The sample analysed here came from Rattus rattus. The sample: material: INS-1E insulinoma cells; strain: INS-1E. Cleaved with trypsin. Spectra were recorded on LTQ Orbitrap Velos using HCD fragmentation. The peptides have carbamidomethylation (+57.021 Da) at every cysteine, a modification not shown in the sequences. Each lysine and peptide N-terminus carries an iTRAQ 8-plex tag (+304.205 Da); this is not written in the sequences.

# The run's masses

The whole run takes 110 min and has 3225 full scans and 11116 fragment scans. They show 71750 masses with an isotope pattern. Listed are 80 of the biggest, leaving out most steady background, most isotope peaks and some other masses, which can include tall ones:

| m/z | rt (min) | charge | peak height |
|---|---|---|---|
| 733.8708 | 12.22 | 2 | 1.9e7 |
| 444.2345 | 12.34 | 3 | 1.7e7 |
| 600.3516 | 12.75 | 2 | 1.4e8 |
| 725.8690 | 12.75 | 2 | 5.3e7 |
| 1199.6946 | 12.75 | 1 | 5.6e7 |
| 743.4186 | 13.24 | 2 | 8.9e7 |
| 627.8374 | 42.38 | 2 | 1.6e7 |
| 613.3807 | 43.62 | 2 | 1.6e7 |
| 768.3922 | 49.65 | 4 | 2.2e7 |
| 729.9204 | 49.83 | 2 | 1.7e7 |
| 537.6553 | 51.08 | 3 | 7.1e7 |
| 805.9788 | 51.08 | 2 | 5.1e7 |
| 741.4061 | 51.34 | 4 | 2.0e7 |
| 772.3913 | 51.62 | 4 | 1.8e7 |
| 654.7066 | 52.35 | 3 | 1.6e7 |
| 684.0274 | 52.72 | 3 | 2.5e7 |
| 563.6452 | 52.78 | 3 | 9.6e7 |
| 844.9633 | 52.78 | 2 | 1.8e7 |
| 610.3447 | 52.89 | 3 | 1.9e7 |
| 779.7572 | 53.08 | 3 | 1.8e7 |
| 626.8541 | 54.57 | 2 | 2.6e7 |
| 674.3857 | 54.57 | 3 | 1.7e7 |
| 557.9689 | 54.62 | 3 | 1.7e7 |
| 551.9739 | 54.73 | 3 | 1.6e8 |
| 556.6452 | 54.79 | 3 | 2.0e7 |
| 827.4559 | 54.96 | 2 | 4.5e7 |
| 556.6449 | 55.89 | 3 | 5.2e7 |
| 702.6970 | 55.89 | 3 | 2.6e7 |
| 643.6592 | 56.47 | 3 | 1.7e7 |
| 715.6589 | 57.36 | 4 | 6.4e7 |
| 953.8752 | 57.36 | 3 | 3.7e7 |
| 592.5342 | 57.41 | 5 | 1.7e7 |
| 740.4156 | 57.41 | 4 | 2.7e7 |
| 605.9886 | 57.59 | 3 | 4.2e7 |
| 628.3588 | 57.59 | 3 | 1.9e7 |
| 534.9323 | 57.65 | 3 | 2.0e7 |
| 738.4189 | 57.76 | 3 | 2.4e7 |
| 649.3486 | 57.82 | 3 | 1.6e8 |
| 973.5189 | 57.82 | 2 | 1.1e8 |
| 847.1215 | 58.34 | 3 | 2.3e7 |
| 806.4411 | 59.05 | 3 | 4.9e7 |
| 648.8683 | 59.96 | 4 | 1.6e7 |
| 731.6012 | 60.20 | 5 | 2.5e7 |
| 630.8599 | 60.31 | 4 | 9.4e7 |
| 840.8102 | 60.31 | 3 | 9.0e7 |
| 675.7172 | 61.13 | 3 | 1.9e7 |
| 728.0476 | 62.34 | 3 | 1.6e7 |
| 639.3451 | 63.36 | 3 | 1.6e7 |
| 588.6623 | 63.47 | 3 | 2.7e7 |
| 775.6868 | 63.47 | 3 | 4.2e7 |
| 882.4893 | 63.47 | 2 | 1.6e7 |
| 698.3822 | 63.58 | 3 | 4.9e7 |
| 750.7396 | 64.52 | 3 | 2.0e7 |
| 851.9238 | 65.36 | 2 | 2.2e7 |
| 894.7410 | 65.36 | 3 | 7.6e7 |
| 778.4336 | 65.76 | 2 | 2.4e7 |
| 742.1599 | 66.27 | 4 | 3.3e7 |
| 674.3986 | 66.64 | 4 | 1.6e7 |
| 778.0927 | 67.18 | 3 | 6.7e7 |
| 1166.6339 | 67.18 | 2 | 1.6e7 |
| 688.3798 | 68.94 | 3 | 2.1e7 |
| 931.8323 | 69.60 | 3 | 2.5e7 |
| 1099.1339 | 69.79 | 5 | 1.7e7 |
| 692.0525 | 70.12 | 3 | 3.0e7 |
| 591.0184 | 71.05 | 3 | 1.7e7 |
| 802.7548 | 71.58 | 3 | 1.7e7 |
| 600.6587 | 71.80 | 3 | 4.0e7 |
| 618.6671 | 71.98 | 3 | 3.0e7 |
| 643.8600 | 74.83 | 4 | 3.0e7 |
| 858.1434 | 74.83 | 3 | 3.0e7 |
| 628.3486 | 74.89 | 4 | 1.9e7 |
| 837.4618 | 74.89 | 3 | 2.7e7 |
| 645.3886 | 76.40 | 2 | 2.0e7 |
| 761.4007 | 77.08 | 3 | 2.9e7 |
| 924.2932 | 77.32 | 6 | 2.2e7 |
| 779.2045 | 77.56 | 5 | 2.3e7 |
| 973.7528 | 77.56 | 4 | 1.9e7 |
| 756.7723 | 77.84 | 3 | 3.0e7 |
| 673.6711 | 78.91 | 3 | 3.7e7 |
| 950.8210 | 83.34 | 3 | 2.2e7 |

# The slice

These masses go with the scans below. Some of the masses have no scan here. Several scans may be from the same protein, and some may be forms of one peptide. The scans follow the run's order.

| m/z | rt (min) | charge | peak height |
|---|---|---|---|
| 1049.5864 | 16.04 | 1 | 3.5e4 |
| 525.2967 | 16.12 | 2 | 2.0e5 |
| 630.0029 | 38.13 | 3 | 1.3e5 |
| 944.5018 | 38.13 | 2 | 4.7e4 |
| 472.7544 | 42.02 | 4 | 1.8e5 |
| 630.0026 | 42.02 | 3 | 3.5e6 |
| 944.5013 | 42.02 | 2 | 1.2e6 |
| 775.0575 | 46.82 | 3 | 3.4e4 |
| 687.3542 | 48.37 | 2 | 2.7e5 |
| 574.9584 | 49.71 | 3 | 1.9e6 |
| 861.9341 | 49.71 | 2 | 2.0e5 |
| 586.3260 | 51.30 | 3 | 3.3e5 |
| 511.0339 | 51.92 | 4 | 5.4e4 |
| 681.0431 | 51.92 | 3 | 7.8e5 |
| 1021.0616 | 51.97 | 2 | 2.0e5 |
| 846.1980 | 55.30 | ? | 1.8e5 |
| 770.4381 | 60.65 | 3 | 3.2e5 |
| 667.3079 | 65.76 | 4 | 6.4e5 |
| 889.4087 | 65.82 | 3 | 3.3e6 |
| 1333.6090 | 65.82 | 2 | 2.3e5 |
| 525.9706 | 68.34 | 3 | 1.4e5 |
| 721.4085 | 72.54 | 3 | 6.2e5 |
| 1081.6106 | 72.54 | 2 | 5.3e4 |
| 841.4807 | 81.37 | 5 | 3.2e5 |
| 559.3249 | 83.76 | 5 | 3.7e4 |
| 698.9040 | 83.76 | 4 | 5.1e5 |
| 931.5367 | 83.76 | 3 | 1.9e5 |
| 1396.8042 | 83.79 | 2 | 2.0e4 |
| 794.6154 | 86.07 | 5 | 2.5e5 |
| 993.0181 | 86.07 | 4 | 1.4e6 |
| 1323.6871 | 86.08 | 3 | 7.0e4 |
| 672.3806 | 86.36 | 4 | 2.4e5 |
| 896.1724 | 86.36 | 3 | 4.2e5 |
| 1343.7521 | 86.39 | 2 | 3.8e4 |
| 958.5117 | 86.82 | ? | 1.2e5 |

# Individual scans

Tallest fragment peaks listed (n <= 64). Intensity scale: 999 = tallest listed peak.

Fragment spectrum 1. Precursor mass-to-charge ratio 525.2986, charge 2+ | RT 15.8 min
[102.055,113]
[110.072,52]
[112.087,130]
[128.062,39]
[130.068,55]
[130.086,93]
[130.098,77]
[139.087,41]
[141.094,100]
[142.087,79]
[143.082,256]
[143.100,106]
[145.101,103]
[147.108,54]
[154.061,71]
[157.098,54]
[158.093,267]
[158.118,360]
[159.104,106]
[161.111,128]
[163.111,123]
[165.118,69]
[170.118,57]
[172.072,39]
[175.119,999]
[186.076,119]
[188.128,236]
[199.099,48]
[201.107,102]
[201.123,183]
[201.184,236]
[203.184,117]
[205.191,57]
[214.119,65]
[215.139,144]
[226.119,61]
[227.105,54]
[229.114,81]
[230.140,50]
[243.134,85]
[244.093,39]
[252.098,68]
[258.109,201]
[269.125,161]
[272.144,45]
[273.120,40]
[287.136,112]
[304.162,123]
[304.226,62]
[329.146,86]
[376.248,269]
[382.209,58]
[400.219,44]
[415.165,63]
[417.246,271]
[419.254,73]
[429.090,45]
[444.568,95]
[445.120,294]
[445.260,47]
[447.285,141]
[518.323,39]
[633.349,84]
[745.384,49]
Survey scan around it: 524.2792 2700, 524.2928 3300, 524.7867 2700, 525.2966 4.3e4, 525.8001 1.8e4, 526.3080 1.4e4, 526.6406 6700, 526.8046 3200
Peptide candidates:
- AAADLER	fairly confident
Protein: Family with sequence similarity 110, member A (Fam110a, A0A8I5ZVL3, Rattus norvegicus)
Fragment ions: 175.12 (y1), 417.25 (y3), 376.25 (b1), 158.09 (y1-NH3), 258.11 (internal AAD), 447.29 (b2), 112.09 (imm R-NH3), 304.16 (y2), 102.06 (imm E), 287.14 (y2-NH3), 633.35 (b4), 400.22 (y3-NH3), 518.32 (b3)

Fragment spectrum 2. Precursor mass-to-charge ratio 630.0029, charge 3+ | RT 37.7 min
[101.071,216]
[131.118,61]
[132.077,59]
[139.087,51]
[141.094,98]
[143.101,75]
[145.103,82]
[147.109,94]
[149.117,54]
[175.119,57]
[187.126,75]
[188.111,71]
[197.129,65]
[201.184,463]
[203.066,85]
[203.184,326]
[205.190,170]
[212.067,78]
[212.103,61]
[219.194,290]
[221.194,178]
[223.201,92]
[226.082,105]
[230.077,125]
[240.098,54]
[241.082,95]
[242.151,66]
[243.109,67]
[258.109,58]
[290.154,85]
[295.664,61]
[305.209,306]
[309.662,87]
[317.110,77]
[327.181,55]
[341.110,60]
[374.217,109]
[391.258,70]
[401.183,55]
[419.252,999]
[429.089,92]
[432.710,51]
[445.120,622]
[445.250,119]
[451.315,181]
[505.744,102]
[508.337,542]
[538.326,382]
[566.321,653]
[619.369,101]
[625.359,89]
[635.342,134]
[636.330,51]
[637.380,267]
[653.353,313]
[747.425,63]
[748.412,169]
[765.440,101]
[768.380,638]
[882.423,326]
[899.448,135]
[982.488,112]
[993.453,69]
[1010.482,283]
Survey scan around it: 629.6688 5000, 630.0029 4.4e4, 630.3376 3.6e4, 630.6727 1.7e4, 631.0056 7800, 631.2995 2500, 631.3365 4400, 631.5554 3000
Peptide candidates:
- NFSDNQLQEGK	confident
Protein: Transgelin-2 (Tagln2, Q5XFX0, Rattus norvegicus)
Fragment ions: 419.25 (b1), 566.32 (b2), 768.38 (b4), 508.34 (y2), 538.33 (a2), 882.42 (b5), 653.35 (b3), 305.21 (cleaved tag), 1010.48 (b6), 637.38 (y3), 101.07 (imm Q), 451.32 (y1), 748.41 (y4-NH3), 635.34 (b3-H2O), 230.08 (internal DN), 982.49 (a6), 374.22 (y4-H2O^2+), 765.44 (y4), 619.37 (y3-H2O), 625.36 (a3), 203.07 (internal SD), 317.11 (internal SDN), 391.26 (a1), 993.45 (b6-NH3), 243.11 (internal NQ), 242.15 (internal QL), 747.43 (y4-H2O), 258.11 (internal QE), 240.10 (internal QE-H2O), 636.33 (b3-NH3)

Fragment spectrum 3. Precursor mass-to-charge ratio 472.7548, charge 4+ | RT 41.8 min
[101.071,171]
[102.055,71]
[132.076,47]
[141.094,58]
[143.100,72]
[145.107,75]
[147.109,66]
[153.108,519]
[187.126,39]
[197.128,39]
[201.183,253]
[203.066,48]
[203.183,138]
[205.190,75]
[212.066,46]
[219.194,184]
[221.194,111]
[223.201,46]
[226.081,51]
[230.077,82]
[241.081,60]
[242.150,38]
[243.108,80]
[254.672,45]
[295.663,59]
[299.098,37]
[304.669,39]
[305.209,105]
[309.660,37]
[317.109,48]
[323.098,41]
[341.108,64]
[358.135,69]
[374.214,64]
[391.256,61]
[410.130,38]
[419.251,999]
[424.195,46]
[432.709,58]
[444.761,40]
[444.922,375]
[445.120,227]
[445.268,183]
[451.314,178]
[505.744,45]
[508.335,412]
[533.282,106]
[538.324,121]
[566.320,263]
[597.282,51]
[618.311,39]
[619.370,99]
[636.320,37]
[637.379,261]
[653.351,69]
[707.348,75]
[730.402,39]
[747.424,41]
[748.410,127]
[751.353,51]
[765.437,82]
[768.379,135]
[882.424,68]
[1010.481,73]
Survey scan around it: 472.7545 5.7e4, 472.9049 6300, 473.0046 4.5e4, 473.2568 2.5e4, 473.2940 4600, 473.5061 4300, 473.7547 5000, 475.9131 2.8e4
The same neutral mass as scan 2, at another charge, but 4 min later. Shared peaks include scan 2's b3, b4, b5, b6, y1, y2, y3 and y4.
Peptide candidates:
- NFSDNQLQEGK	confident
Protein: Transgelin-2 (Tagln2, Q5XFX0, Rattus norvegicus)
Fragment ions: 419.25 (b1), 508.34 (y2), 566.32 (b2), 637.38 (y3), 451.31 (y1), 101.07 (imm Q), 768.38 (b4), 748.41 (y4-NH3), 538.32 (a2), 305.21 (cleaved tag), 619.37 (y3-H2O), 765.44 (y4), 230.08 (internal DN), 243.11 (internal NQ), 1010.48 (b6), 102.06 (imm E), 653.35 (b3), 358.14 (internal DNQ), 882.42 (b5), 374.21 (y4-H2O^2+), 391.26 (a1), 751.35 (b4-NH3), 203.07 (internal SD), 317.11 (internal SDN), 254.67 (y2^2+), 747.42 (y4-H2O), 242.15 (internal QL), 636.32 (b3-NH3), 299.10 (internal SDN-H2O)

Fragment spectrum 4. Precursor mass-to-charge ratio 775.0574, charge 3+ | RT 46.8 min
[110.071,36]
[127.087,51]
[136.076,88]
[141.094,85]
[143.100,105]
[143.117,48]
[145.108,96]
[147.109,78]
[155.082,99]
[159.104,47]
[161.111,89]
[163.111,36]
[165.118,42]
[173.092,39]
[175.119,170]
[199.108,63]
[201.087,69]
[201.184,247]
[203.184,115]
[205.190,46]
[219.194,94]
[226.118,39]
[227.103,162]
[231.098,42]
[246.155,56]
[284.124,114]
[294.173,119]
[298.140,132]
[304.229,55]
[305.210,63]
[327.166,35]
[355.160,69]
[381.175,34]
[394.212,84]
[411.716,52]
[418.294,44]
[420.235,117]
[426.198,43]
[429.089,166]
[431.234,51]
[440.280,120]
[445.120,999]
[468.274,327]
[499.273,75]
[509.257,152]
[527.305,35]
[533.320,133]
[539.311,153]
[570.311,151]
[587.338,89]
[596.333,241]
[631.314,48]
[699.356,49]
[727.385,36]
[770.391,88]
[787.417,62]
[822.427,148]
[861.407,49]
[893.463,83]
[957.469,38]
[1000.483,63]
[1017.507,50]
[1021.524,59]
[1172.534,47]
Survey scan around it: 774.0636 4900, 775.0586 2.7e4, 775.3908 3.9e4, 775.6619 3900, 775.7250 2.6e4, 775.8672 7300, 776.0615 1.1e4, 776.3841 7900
Peptide candidates:
- YAGPEAAGLGDTEAEAGGRAR	confident
Protein: ATP-dependent RNA helicase (Ddx51, A0A0G2K4S4, Rattus norvegicus)
Fragment ions: 468.27 (b1), 596.33 (b3), 175.12 (y1), 539.31 (b2), 509.26 (y10^2+), 570.31 (y6-NH3), 822.43 (b5), 298.14 (internal PEA), 440.28 (a1), 294.17 (y6^2+), 284.12 (internal GPE), 587.34 (y6), 136.08 (imm Y), 770.39 (y8-NH3), 394.21 (y8^2+), 893.46 (b6), 499.27 (y5-NH3), 355.16 (internal AGPE), 1000.48 (y10-NH3), 305.21 (cleaved tag), 787.42 (y8), 1021.52 (b8), 246.16 (y2), 1017.51 (y10), 699.36 (y7-NH3), 1172.53 (y12-NH3), 426.20 (internal PEAAG), 226.12 (internal AGP)

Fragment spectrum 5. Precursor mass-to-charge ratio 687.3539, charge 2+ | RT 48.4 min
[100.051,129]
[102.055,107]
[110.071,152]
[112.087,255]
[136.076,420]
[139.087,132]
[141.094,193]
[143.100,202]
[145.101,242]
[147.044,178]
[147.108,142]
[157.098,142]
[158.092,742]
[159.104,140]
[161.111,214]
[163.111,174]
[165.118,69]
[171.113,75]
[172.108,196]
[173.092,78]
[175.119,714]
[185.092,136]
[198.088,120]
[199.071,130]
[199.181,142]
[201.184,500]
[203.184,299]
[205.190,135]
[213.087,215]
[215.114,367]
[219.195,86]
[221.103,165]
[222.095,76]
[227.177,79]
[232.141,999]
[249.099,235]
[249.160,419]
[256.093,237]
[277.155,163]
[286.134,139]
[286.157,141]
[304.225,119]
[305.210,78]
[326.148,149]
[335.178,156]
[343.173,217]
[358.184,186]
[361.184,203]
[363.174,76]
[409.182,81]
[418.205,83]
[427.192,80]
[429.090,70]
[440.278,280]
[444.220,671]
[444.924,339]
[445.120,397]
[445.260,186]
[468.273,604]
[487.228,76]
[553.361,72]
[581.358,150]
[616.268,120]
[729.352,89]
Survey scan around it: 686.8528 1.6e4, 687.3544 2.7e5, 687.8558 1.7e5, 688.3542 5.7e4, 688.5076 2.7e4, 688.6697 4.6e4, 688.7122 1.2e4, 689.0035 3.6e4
Peptide candidates: unassigned

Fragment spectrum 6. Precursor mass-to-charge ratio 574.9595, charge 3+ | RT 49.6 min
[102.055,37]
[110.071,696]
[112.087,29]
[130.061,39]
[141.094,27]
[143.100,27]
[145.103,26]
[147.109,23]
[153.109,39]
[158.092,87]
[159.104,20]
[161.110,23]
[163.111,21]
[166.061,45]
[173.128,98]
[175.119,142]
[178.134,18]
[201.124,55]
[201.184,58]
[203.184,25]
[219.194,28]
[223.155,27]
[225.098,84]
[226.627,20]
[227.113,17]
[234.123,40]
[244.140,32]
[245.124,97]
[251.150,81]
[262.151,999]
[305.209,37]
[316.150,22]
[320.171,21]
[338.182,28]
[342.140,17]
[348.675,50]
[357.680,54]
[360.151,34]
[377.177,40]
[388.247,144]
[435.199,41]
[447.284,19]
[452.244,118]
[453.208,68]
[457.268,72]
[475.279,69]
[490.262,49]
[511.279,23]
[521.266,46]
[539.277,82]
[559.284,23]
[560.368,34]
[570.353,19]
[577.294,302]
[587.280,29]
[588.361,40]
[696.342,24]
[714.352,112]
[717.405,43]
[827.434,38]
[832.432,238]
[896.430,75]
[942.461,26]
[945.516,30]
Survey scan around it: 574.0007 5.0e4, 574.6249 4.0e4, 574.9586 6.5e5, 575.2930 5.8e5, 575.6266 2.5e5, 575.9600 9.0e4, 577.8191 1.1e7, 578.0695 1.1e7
Peptide candidates:
- M(+15.99)SLEDLHSLDSR	confident
Protein: Small ribosomal subunit protein eS1 (Cyld, Q6TXJ6, Rattus norvegicus)
Fragment ions: 262.15 (y2), 110.07 (imm H), 577.29 (y5), 832.43 (b5-CH4SO), 175.12 (y1), 452.24 (b1), 714.35 (y6), 173.13 (internal SL-CO), 245.12 (y2-NH3), 158.09 (y1-NH3), 225.10 (internal HS), 539.28 (b2), 251.15 (internal LH), 896.43 (b5), 475.28 (b2-CH4SO), 453.21 (internal DLHS), 201.12 (internal SL), 357.68 (y6^2+), 348.68 (y6-H2O^2+), 490.26 (y4), 521.27 (b2-H2O), 717.41 (b4-CH4SO), 588.36 (b3-CH4SO), 377.18 (y3), 827.43 (y7), 305.21 (cleaved tag), 102.06 (imm E), 360.15 (y3-NH3), 244.14 (y2-H2O), 945.52 (b6-CH4SO), 112.09 (imm R-NH3), 338.18 (internal LHS), 223.16 (internal LH-CO), 942.46 (y8), 696.34 (y6-H2O), 511.28 (a2), 559.28 (y5-H2O), 316.15 (internal SLD), 320.17 (internal LHS-H2O)

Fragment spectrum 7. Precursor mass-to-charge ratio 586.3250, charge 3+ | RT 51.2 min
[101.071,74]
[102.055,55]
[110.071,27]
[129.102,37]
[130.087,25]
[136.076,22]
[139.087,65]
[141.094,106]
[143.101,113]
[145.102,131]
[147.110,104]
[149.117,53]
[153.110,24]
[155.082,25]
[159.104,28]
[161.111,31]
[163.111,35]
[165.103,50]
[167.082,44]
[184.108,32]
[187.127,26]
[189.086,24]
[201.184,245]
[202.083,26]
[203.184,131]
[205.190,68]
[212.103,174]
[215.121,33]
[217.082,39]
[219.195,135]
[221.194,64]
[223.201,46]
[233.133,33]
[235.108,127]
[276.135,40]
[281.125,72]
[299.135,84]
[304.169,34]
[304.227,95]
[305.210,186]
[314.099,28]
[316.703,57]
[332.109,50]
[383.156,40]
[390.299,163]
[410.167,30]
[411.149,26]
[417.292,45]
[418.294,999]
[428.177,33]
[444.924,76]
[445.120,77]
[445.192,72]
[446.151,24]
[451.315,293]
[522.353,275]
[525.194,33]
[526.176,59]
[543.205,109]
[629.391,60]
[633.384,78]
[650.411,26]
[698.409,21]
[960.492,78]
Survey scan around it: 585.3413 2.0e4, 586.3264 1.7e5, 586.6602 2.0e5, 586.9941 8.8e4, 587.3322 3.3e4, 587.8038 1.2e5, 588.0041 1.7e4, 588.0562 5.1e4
Peptide candidates:
- LPNSEDFQAK	confident
Protein: Similar to UV radiation resistance associated, isoform CRA_d (Uvrag, A6I6F4, Rattus norvegicus)
Fragment ions: 418.29 (b1), 451.32 (y1), 522.35 (y2), 305.21 (cleaved tag), 390.30 (a1), 543.21 (internal PNSED), 299.14 (internal PNS), 633.38 (y3-NH3), 960.49 (b6), 101.07 (imm Q), 281.13 (internal PNS-H2O), 629.39 (b3), 102.06 (imm E), 332.11 (internal SED), 428.18 (internal PNSE), 314.10 (internal SED-H2O), 650.41 (y3), 446.15 (internal NSED), 698.41 (b4-H2O)

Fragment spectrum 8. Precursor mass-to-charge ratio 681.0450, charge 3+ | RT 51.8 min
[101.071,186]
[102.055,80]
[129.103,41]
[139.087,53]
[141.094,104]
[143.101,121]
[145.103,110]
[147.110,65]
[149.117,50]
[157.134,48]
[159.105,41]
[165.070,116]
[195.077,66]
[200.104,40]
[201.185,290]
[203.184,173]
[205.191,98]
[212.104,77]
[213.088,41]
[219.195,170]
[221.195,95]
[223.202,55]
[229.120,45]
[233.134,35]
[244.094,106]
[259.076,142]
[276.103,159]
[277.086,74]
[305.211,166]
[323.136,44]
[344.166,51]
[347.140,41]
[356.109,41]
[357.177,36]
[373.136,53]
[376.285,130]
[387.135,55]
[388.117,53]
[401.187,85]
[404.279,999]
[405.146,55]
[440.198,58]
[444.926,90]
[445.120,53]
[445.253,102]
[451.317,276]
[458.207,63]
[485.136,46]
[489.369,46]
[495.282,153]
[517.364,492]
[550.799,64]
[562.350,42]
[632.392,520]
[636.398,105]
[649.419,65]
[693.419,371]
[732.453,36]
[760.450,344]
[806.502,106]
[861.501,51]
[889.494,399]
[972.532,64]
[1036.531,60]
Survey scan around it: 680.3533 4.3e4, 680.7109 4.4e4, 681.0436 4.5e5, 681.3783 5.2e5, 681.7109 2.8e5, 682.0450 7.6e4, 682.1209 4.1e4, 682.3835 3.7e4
Peptide candidates:
- VIDQEM(+15.99)QAIGGQK	confident
Protein: Probable proline--tRNA ligase, mitochondrial (Pars2, Q5M7W7, Rattus norvegicus)
Fragment ions: 404.28 (b1), 632.39 (b3), 517.36 (b2), 889.49 (b5), 693.42 (y4), 760.45 (b4), 451.32 (y1), 101.07 (imm Q), 305.21 (cleaved tag), 276.10 (internal M(+15.99)Q), 259.08 (internal EM(+15.99)-H2O), 376.29 (a1), 244.09 (internal DQ), 806.50 (y5), 636.40 (y3), 102.06 (imm E), 277.09 (internal EM(+15.99)), 972.53 (b6-CH4SO), 1036.53 (b6), 405.15 (internal QEM(+15.99)), 387.14 (internal QEM(+15.99)-H2O), 373.14 (internal DQE), 861.50 (a5), 489.37 (a2), 229.12 (internal ID), 562.35 (y2-NH3), 347.14 (internal M(+15.99)QA), 200.10 (internal QA), 357.18 (internal IDQ), 732.45 (a4)

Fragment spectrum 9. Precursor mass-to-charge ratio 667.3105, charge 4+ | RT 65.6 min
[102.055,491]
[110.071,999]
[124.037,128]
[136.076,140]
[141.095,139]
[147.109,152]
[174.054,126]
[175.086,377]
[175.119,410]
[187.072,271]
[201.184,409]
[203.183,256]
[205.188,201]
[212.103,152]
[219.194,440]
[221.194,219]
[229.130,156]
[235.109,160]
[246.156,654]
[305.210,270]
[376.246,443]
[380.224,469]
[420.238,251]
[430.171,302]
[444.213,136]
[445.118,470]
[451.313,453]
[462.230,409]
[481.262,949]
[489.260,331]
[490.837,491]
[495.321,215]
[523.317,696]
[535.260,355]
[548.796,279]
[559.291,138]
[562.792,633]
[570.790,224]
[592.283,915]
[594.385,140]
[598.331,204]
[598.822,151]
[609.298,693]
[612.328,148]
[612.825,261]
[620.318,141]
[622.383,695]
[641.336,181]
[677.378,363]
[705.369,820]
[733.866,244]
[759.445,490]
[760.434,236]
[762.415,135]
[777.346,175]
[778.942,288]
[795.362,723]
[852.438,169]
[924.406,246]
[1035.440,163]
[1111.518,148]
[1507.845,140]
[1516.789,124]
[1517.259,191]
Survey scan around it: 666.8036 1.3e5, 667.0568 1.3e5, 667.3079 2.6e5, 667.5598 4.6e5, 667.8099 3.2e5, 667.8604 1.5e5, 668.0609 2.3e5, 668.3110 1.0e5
Peptide candidates:
- AFVHW(+15.99)YVGEGM(+15.99)EEGEFSEAR	fairly confident
Protein: Tubulin alpha-1A chain (Tuba1a, P68370, Rattus norvegicus) (or a close relative)
Fragment ions: 110.07 (imm H), 481.26 (b5^2+), 705.37 (b9^2+), 795.36 (y7), 523.32 (b2), 622.38 (b3), 609.30 (y5), 246.16 (y2), 562.79 (b6^2+), 102.06 (imm E), 759.45 (b4), 380.22 (b4^2+), 376.25 (b1), 175.12 (y1), 462.23 (y4), 187.07 (internal GE), 305.21 (cleaved tag), 924.41 (y8), 733.87 (b10^2+), 495.32 (a2), 777.35 (y7-H2O), 1035.44 (y9-H2O), 235.11 (internal FS), 229.13 (y2-NH3), 612.33 (b7^2+), 136.08 (imm Y), 594.39 (a3), 444.21 (y4-H2O)

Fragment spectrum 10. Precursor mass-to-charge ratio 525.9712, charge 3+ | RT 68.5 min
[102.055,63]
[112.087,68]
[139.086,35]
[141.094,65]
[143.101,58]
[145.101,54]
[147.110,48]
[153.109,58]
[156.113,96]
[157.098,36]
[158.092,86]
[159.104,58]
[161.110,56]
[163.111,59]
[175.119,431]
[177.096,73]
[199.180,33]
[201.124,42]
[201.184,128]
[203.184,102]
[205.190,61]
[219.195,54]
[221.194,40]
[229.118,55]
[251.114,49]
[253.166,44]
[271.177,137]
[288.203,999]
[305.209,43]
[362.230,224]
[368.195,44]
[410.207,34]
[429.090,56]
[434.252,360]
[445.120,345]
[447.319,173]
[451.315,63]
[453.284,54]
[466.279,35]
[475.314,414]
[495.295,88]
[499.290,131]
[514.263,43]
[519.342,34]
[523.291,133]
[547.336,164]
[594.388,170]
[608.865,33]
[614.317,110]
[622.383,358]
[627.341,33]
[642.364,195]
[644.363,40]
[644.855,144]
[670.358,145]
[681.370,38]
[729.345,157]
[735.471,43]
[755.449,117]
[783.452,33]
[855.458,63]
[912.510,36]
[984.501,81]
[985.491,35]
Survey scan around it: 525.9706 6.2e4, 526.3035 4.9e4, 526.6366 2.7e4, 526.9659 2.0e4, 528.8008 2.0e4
Peptide candidates:
- ELVERLEDLR	fairly confident
Protein: Calcium uniporter protein (Mcu, A6K3V1, Rattus norvegicus)
Fragment ions: 288.20 (y2), 175.12 (y1), 434.25 (b1), 547.34 (b2), 644.86 (b8^2+), 271.18 (y2-NH3), 158.09 (y1-NH3), 112.09 (imm R-NH3), 102.06 (imm E), 305.21 (cleaved tag), 514.26 (y4-H2O), 466.28 (b5^2+), 519.34 (a2), 627.34 (y5-H2O), 783.45 (y6-H2O)

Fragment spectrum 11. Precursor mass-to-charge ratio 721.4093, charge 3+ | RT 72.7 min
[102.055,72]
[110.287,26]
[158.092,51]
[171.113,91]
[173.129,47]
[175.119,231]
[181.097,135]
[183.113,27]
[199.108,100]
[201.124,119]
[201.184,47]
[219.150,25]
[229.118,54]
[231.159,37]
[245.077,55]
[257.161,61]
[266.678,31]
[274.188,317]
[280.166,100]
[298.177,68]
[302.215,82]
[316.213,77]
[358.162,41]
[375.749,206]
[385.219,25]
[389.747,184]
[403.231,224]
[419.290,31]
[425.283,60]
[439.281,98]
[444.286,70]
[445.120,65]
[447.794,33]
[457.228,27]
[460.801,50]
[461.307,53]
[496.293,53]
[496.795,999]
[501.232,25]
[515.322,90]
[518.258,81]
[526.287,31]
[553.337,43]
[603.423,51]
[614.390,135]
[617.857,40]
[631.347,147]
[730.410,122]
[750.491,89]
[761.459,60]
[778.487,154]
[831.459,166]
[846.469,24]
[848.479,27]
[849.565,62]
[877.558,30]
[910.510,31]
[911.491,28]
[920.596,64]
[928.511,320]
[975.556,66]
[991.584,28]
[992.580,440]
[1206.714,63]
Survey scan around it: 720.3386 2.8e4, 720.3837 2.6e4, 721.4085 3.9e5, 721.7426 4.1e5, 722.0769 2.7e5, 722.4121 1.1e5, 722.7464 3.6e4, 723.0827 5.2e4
Peptide candidates:
- RAVFVDLEPTVIDEVR	confident
Protein: Tubulin alpha-1A chain (Tuba1a, P68370, Rattus norvegicus) (or a close relative)
Fragment ions: 496.80 (b6^2+), 992.58 (b6), 928.51 (y8), 274.19 (y2), 175.12 (y1), 403.23 (y3), 389.75 (b4^2+), 831.46 (y7), 778.49 (b4), 631.35 (y5), 614.39 (b3-NH3), 181.10 (internal PT-H2O), 730.41 (y6), 201.12 (internal TV), 280.17 (internal PTV-H2O), 199.11 (internal PT), 439.28 (b5^2+), 171.11 (internal AV), 515.32 (b2-NH3), 750.49 (a4), 518.26 (y4), 316.21 (b3^2+), 102.06 (imm E), 298.18 (internal PTV), 975.56 (b6-NH3), 849.57 (a5), 257.16 (y2-NH3), 761.46 (b4-NH3), 245.08 (internal DE), 229.12 (internal DL), 461.31 (b1), 603.42 (a3), 158.09 (y1-NH3), 173.13 (internal TV-CO), 553.34 (b7^2+), 358.16 (internal DLE), 617.86 (b8^2+), 231.16 (b1^2+), 266.68 (b2^2+), 526.29 (internal PTVID), 910.51 (y8-H2O), 877.56 (b5), 911.49 (y8-NH3), 183.11 (internal TV-H2O), 457.23 (internal VDLE), 385.22 (y3-H2O), 501.23 (y4-NH3)

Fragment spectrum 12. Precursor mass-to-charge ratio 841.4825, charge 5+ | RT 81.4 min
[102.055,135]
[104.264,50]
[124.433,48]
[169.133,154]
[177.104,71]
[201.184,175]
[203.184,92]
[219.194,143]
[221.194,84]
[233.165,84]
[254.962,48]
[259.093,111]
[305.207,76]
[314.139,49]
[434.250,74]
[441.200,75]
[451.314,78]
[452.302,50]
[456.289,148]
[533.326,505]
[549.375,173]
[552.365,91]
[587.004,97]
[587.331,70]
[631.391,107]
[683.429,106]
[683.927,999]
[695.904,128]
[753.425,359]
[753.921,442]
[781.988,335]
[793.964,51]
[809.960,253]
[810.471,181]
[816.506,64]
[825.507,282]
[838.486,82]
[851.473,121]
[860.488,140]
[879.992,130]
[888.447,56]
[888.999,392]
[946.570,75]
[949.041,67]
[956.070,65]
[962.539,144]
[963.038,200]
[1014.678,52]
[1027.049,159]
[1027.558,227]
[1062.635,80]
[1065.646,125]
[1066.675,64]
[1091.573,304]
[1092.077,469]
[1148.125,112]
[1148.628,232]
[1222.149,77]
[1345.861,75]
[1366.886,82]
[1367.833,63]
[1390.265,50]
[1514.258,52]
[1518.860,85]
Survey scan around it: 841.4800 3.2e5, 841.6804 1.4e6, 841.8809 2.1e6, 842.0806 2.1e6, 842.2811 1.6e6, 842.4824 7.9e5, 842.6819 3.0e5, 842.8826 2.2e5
Peptide candidates: unidentified

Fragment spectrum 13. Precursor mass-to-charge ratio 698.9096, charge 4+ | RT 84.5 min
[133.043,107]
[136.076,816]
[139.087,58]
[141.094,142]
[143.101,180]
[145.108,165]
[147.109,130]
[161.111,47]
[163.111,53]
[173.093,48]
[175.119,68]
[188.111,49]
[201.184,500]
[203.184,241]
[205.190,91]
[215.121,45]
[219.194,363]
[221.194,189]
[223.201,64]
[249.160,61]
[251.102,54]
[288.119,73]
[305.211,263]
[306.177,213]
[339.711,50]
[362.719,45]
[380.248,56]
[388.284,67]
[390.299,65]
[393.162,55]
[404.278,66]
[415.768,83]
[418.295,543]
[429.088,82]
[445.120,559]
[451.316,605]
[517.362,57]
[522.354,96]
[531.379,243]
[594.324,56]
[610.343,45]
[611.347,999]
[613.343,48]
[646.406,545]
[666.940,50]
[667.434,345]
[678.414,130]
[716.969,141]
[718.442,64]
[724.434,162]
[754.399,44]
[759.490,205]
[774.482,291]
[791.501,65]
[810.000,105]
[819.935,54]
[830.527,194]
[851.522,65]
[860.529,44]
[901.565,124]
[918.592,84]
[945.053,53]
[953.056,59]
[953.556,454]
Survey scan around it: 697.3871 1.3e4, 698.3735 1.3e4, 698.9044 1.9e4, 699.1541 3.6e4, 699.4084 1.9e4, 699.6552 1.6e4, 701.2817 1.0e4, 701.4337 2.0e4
Peptide candidates:
- ILDLAAKVDATADYICK	fairly confident
Protein: ATP-citrate synthase (Acly, P16638, Rattus norvegicus)
Fragment ions: 611.35 (y2), 136.08 (imm Y), 451.32 (y1), 646.41 (b3), 418.30 (b1), 953.56 (b13^2+), 667.43 (b7^2+), 774.48 (b9^2+), 305.21 (cleaved tag), 531.38 (b2), 306.18 (y2^2+), 759.49 (b4), 830.53 (b5), 724.43 (y3), 716.97 (b8^2+), 901.57 (b6), 133.04 (imm C(cam)), 810.00 (b10^2+), 288.12 (internal DAT), 390.30 (a1), 851.52 (b11-H2O^2+), 718.44 (internal AKVD), 594.32 (y2-NH3), 173.09 (internal AT), 362.72 (y3^2+), 860.53 (b11^2+)

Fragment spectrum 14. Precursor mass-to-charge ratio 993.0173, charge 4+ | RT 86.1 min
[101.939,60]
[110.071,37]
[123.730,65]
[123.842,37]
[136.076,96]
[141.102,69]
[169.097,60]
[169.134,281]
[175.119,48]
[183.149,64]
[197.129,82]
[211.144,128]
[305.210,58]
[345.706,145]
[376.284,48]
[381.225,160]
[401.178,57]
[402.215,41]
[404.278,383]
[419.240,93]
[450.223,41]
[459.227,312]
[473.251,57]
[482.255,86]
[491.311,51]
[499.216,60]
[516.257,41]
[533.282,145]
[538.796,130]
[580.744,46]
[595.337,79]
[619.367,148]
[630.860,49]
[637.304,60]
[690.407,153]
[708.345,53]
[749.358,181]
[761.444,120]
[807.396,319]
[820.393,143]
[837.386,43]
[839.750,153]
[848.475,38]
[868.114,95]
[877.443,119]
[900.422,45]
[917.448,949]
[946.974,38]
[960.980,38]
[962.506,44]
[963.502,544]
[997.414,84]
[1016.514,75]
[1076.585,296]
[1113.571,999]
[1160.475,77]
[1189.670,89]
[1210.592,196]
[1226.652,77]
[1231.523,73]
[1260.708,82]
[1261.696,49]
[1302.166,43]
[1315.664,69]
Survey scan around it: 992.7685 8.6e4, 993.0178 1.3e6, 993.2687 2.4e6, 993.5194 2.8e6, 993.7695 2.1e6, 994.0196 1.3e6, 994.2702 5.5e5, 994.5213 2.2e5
Peptide candidates:
- VSQAASDLLAYCEAHVREDPLIIPVPASENPFR	confident
Protein: Guanine nucleotide-binding protein subunit gamma (Gng4, A0A8I6AF64, Rattus norvegicus)
Fragment ions: 1113.57 (y10), 917.45 (y8), 963.50 (b7), 404.28 (b1), 807.40 (b19^3+), 459.23 (y8^2+), 1076.59 (b8), 169.13 (internal PV-CO), 1210.59 (b19^2+), 749.36 (y6), 690.41 (b4), 839.75 (b20^3+), 619.37 (b3), 533.28 (y4), 820.39 (y7), 211.14 (internal PL), 761.44 (b5), 877.44 (b21^3+), 136.08 (imm Y), 419.24 (y3), 1189.67 (b9), 197.13 (internal PV), 1260.71 (b10), 1226.65 (y11), 1016.51 (y9), 1315.66 (b21^2+), 141.10 (internal PA-CO), 183.15 (internal PL-CO), 169.10 (internal PA), 499.22 (internal PASEN), 305.21 (cleaved tag), 401.18 (internal RED), 491.31 (b2), 1261.70 (b10 13C), 175.12 (y1), 376.28 (a1), 900.42 (y8-NH3), 450.22 (y8-H2O^2+), 402.22 (y3-NH3), 516.26 (y4-NH3), 960.98 (b15^2+), 848.48 (b6), 110.07 (imm H)

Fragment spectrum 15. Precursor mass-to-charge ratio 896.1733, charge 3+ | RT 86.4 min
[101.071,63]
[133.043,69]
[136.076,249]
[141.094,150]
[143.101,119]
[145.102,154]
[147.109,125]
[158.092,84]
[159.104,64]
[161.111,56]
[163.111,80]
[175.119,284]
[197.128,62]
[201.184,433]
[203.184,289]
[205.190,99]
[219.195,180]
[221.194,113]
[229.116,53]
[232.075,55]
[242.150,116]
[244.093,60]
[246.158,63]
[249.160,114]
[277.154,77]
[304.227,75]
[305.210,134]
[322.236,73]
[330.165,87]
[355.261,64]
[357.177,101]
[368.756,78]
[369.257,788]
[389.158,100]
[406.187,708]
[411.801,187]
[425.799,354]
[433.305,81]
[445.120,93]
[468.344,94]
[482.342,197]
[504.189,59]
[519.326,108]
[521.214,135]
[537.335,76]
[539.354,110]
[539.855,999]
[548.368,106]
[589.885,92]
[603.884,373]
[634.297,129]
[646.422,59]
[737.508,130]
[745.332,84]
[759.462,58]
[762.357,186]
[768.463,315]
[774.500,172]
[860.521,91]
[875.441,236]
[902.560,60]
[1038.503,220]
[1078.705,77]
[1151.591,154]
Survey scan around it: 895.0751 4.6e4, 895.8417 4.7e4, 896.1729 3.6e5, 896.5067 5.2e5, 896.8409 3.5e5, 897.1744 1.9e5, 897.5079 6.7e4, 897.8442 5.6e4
Peptide candidates:
- KLLDQLTDIYLQLDCAR	confident
Protein: Ubiquitin conjugation factor E4 (Ube4b, A0A8I6GAW9, Rattus norvegicus)
Fragment ions: 539.86 (b4^2+), 369.26 (b1^2+), 406.19 (y3), 603.88 (b5^2+), 425.80 (b2^2+), 768.46 (b8^2+), 175.12 (y1), 136.08 (imm Y), 875.44 (y7), 1038.50 (y8), 482.34 (b3^2+), 762.36 (y6), 1151.59 (y9), 521.21 (y4), 305.21 (cleaved tag), 737.51 (b1), 634.30 (y5), 242.15 (internal QL), 249.16 (internal IY-CO), 357.18 (internal LDQ), 389.16 (y3-NH3), 330.17 (internal LTD), 158.09 (y1-NH3), 745.33 (y6-NH3), 277.15 (internal IY), 1078.71 (b4), 133.04 (imm C(cam)), 246.16 (y2), 101.07 (imm Q), 244.09 (internal DQ), 504.19 (y4-NH3), 759.46 (b8-H2O^2+), 232.08 (internal CA), 229.12 (internal LD)

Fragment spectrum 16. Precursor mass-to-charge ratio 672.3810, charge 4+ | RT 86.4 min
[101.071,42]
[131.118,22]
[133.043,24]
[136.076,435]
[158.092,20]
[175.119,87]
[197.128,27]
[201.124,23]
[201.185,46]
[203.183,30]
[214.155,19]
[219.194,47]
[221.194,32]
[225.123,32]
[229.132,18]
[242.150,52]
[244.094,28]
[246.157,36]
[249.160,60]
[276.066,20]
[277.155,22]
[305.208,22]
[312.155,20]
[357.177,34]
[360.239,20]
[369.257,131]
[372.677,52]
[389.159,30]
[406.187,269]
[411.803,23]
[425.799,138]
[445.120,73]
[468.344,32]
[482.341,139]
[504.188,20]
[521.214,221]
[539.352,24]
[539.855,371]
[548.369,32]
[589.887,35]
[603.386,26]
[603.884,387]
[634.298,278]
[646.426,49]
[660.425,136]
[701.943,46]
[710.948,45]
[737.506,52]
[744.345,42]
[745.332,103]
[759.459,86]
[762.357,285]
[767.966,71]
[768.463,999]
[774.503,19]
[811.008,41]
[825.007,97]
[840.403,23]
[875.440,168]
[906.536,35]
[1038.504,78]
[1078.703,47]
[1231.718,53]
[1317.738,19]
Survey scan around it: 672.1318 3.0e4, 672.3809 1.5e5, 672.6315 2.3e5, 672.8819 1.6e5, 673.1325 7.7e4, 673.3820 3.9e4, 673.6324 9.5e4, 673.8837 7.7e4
The same neutral mass as scan 15, at another charge and at about the same time. Shared peaks include scan 15's y1, y2, y3, y4, y5, y6, y7 and y8.
Peptide candidates:
- KLLDQLTDIYLQLDCAR	confident
Protein: Ubiquitin conjugation factor E4 (Ube4b, A0A8I6GAW9, Rattus norvegicus)
Fragment ions: 768.46 (b8^2+), 136.08 (imm Y), 603.88 (b5^2+), 539.86 (b4^2+), 762.36 (y6), 634.30 (y5), 406.19 (y3), 521.21 (y4), 875.44 (y7), 482.34 (b3^2+), 425.80 (b2^2+), 660.43 (b6^2+), 369.26 (b1^2+), 745.33 (y6-NH3), 825.01 (b9^2+), 175.12 (y1), 759.46 (b8-H2O^2+), 1038.50 (y8), 249.16 (internal IY-CO), 242.15 (internal QL), 737.51 (b1), 372.68 (y6-H2O^2+), 1078.70 (b4), 701.94 (b7-H2O^2+), 710.95 (b7^2+), 744.35 (y6-H2O), 101.07 (imm Q), 246.16 (y2), 906.54 (b10^2+), 357.18 (internal LDQ), 389.16 (y3-NH3), 244.09 (internal DQ), 133.04 (imm C(cam)), 277.16 (internal IY), 305.21 (cleaved tag), 504.19 (y4-NH3), 158.09 (y1-NH3), 276.07 (internal DC), 214.16 (internal QL-CO), 229.13 (y2-NH3)

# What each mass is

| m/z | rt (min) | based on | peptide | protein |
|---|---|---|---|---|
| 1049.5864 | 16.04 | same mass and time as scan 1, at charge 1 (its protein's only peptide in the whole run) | AAADLER | Fam110a (rests on one peptide) |
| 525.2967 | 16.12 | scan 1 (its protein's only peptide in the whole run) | AAADLER | Fam110a (rests on one peptide) |
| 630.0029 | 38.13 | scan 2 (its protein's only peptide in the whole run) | NFSDNQLQEGK | Tagln2 (rests on one peptide) |
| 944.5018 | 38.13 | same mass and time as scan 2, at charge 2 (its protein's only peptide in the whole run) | NFSDNQLQEGK | Tagln2 (rests on one peptide) |
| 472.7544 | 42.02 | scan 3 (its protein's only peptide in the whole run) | NFSDNQLQEGK | Tagln2 (rests on one peptide) |
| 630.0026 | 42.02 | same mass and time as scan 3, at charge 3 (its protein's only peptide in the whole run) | NFSDNQLQEGK | Tagln2 (rests on one peptide) |
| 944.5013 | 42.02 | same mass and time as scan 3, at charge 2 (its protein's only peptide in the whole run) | NFSDNQLQEGK | Tagln2 (rests on one peptide) |
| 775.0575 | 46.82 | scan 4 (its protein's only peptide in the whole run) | YAGPEAAGLGDTEAEAGGRAR | Ddx51 (rests on one peptide) |
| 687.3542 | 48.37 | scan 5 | unknown | - |
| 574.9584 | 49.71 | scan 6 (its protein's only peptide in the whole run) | M(+15.99)SLEDLHSLDSR | Cyld (rests on one peptide) |
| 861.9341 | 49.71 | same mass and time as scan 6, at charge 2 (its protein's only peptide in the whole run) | M(+15.99)SLEDLHSLDSR | Cyld (rests on one peptide) |
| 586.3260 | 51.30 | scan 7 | LPNSEDFQAK | Uvrag |
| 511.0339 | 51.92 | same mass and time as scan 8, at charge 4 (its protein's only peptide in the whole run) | VIDQEM(+15.99)QAIGGQK | Pars2 (rests on one peptide) |
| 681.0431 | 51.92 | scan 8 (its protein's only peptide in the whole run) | VIDQEM(+15.99)QAIGGQK | Pars2 (rests on one peptide) |
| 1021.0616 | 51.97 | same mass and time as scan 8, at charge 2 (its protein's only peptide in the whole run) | VIDQEM(+15.99)QAIGGQK | Pars2 (rests on one peptide) |
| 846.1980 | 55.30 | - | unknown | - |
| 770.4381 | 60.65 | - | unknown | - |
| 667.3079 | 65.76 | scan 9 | AFVHW(+15.99)YVGEGM(+15.99)EEGEFSEAR | Tuba1a (or a close relative) |
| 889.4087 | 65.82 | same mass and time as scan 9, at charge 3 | AFVHW(+15.99)YVGEGM(+15.99)EEGEFSEAR | Tuba1a (or a close relative) |
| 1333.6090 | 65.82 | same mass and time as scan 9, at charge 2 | AFVHW(+15.99)YVGEGM(+15.99)EEGEFSEAR | Tuba1a (or a close relative) |
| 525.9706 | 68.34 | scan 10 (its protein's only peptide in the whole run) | ELVERLEDLR | Mcu (rests on one peptide) |
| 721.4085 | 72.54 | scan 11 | RAVFVDLEPTVIDEVR | Tuba1a (or a close relative) |
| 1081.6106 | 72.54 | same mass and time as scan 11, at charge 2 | RAVFVDLEPTVIDEVR | Tuba1a (or a close relative) |
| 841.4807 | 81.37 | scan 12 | unknown | - |
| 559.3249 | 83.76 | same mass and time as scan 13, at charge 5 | ILDLAAKVDATADYICK | Acly |
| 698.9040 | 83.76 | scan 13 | ILDLAAKVDATADYICK | Acly |
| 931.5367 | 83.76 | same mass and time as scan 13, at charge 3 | ILDLAAKVDATADYICK | Acly |
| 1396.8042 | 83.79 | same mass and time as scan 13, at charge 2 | ILDLAAKVDATADYICK | Acly |
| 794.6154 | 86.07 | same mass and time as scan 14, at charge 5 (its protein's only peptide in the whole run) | VSQAASDLLAYCEAHVREDPLIIPVPASENPFR | Gng4 (rests on one peptide) |
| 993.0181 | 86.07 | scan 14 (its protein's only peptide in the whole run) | VSQAASDLLAYCEAHVREDPLIIPVPASENPFR | Gng4 (rests on one peptide) |
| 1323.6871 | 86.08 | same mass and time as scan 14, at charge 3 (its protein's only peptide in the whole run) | VSQAASDLLAYCEAHVREDPLIIPVPASENPFR | Gng4 (rests on one peptide) |
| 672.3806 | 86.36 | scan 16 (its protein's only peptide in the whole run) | KLLDQLTDIYLQLDCAR | Ube4b (rests on one peptide) |
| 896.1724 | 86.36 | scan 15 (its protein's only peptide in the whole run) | KLLDQLTDIYLQLDCAR | Ube4b (rests on one peptide) |
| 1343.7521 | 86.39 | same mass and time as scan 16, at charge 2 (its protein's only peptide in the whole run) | KLLDQLTDIYLQLDCAR | Ube4b (rests on one peptide) |
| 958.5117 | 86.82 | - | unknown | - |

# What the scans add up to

- Scans 9 and 11: 2 peptides of Tubulin alpha-1A chain (Tuba1a, P68370, Rattus norvegicus). These scans cover residues 64-79 and 403-422 of its 451 residues. Each could also come from a close relative.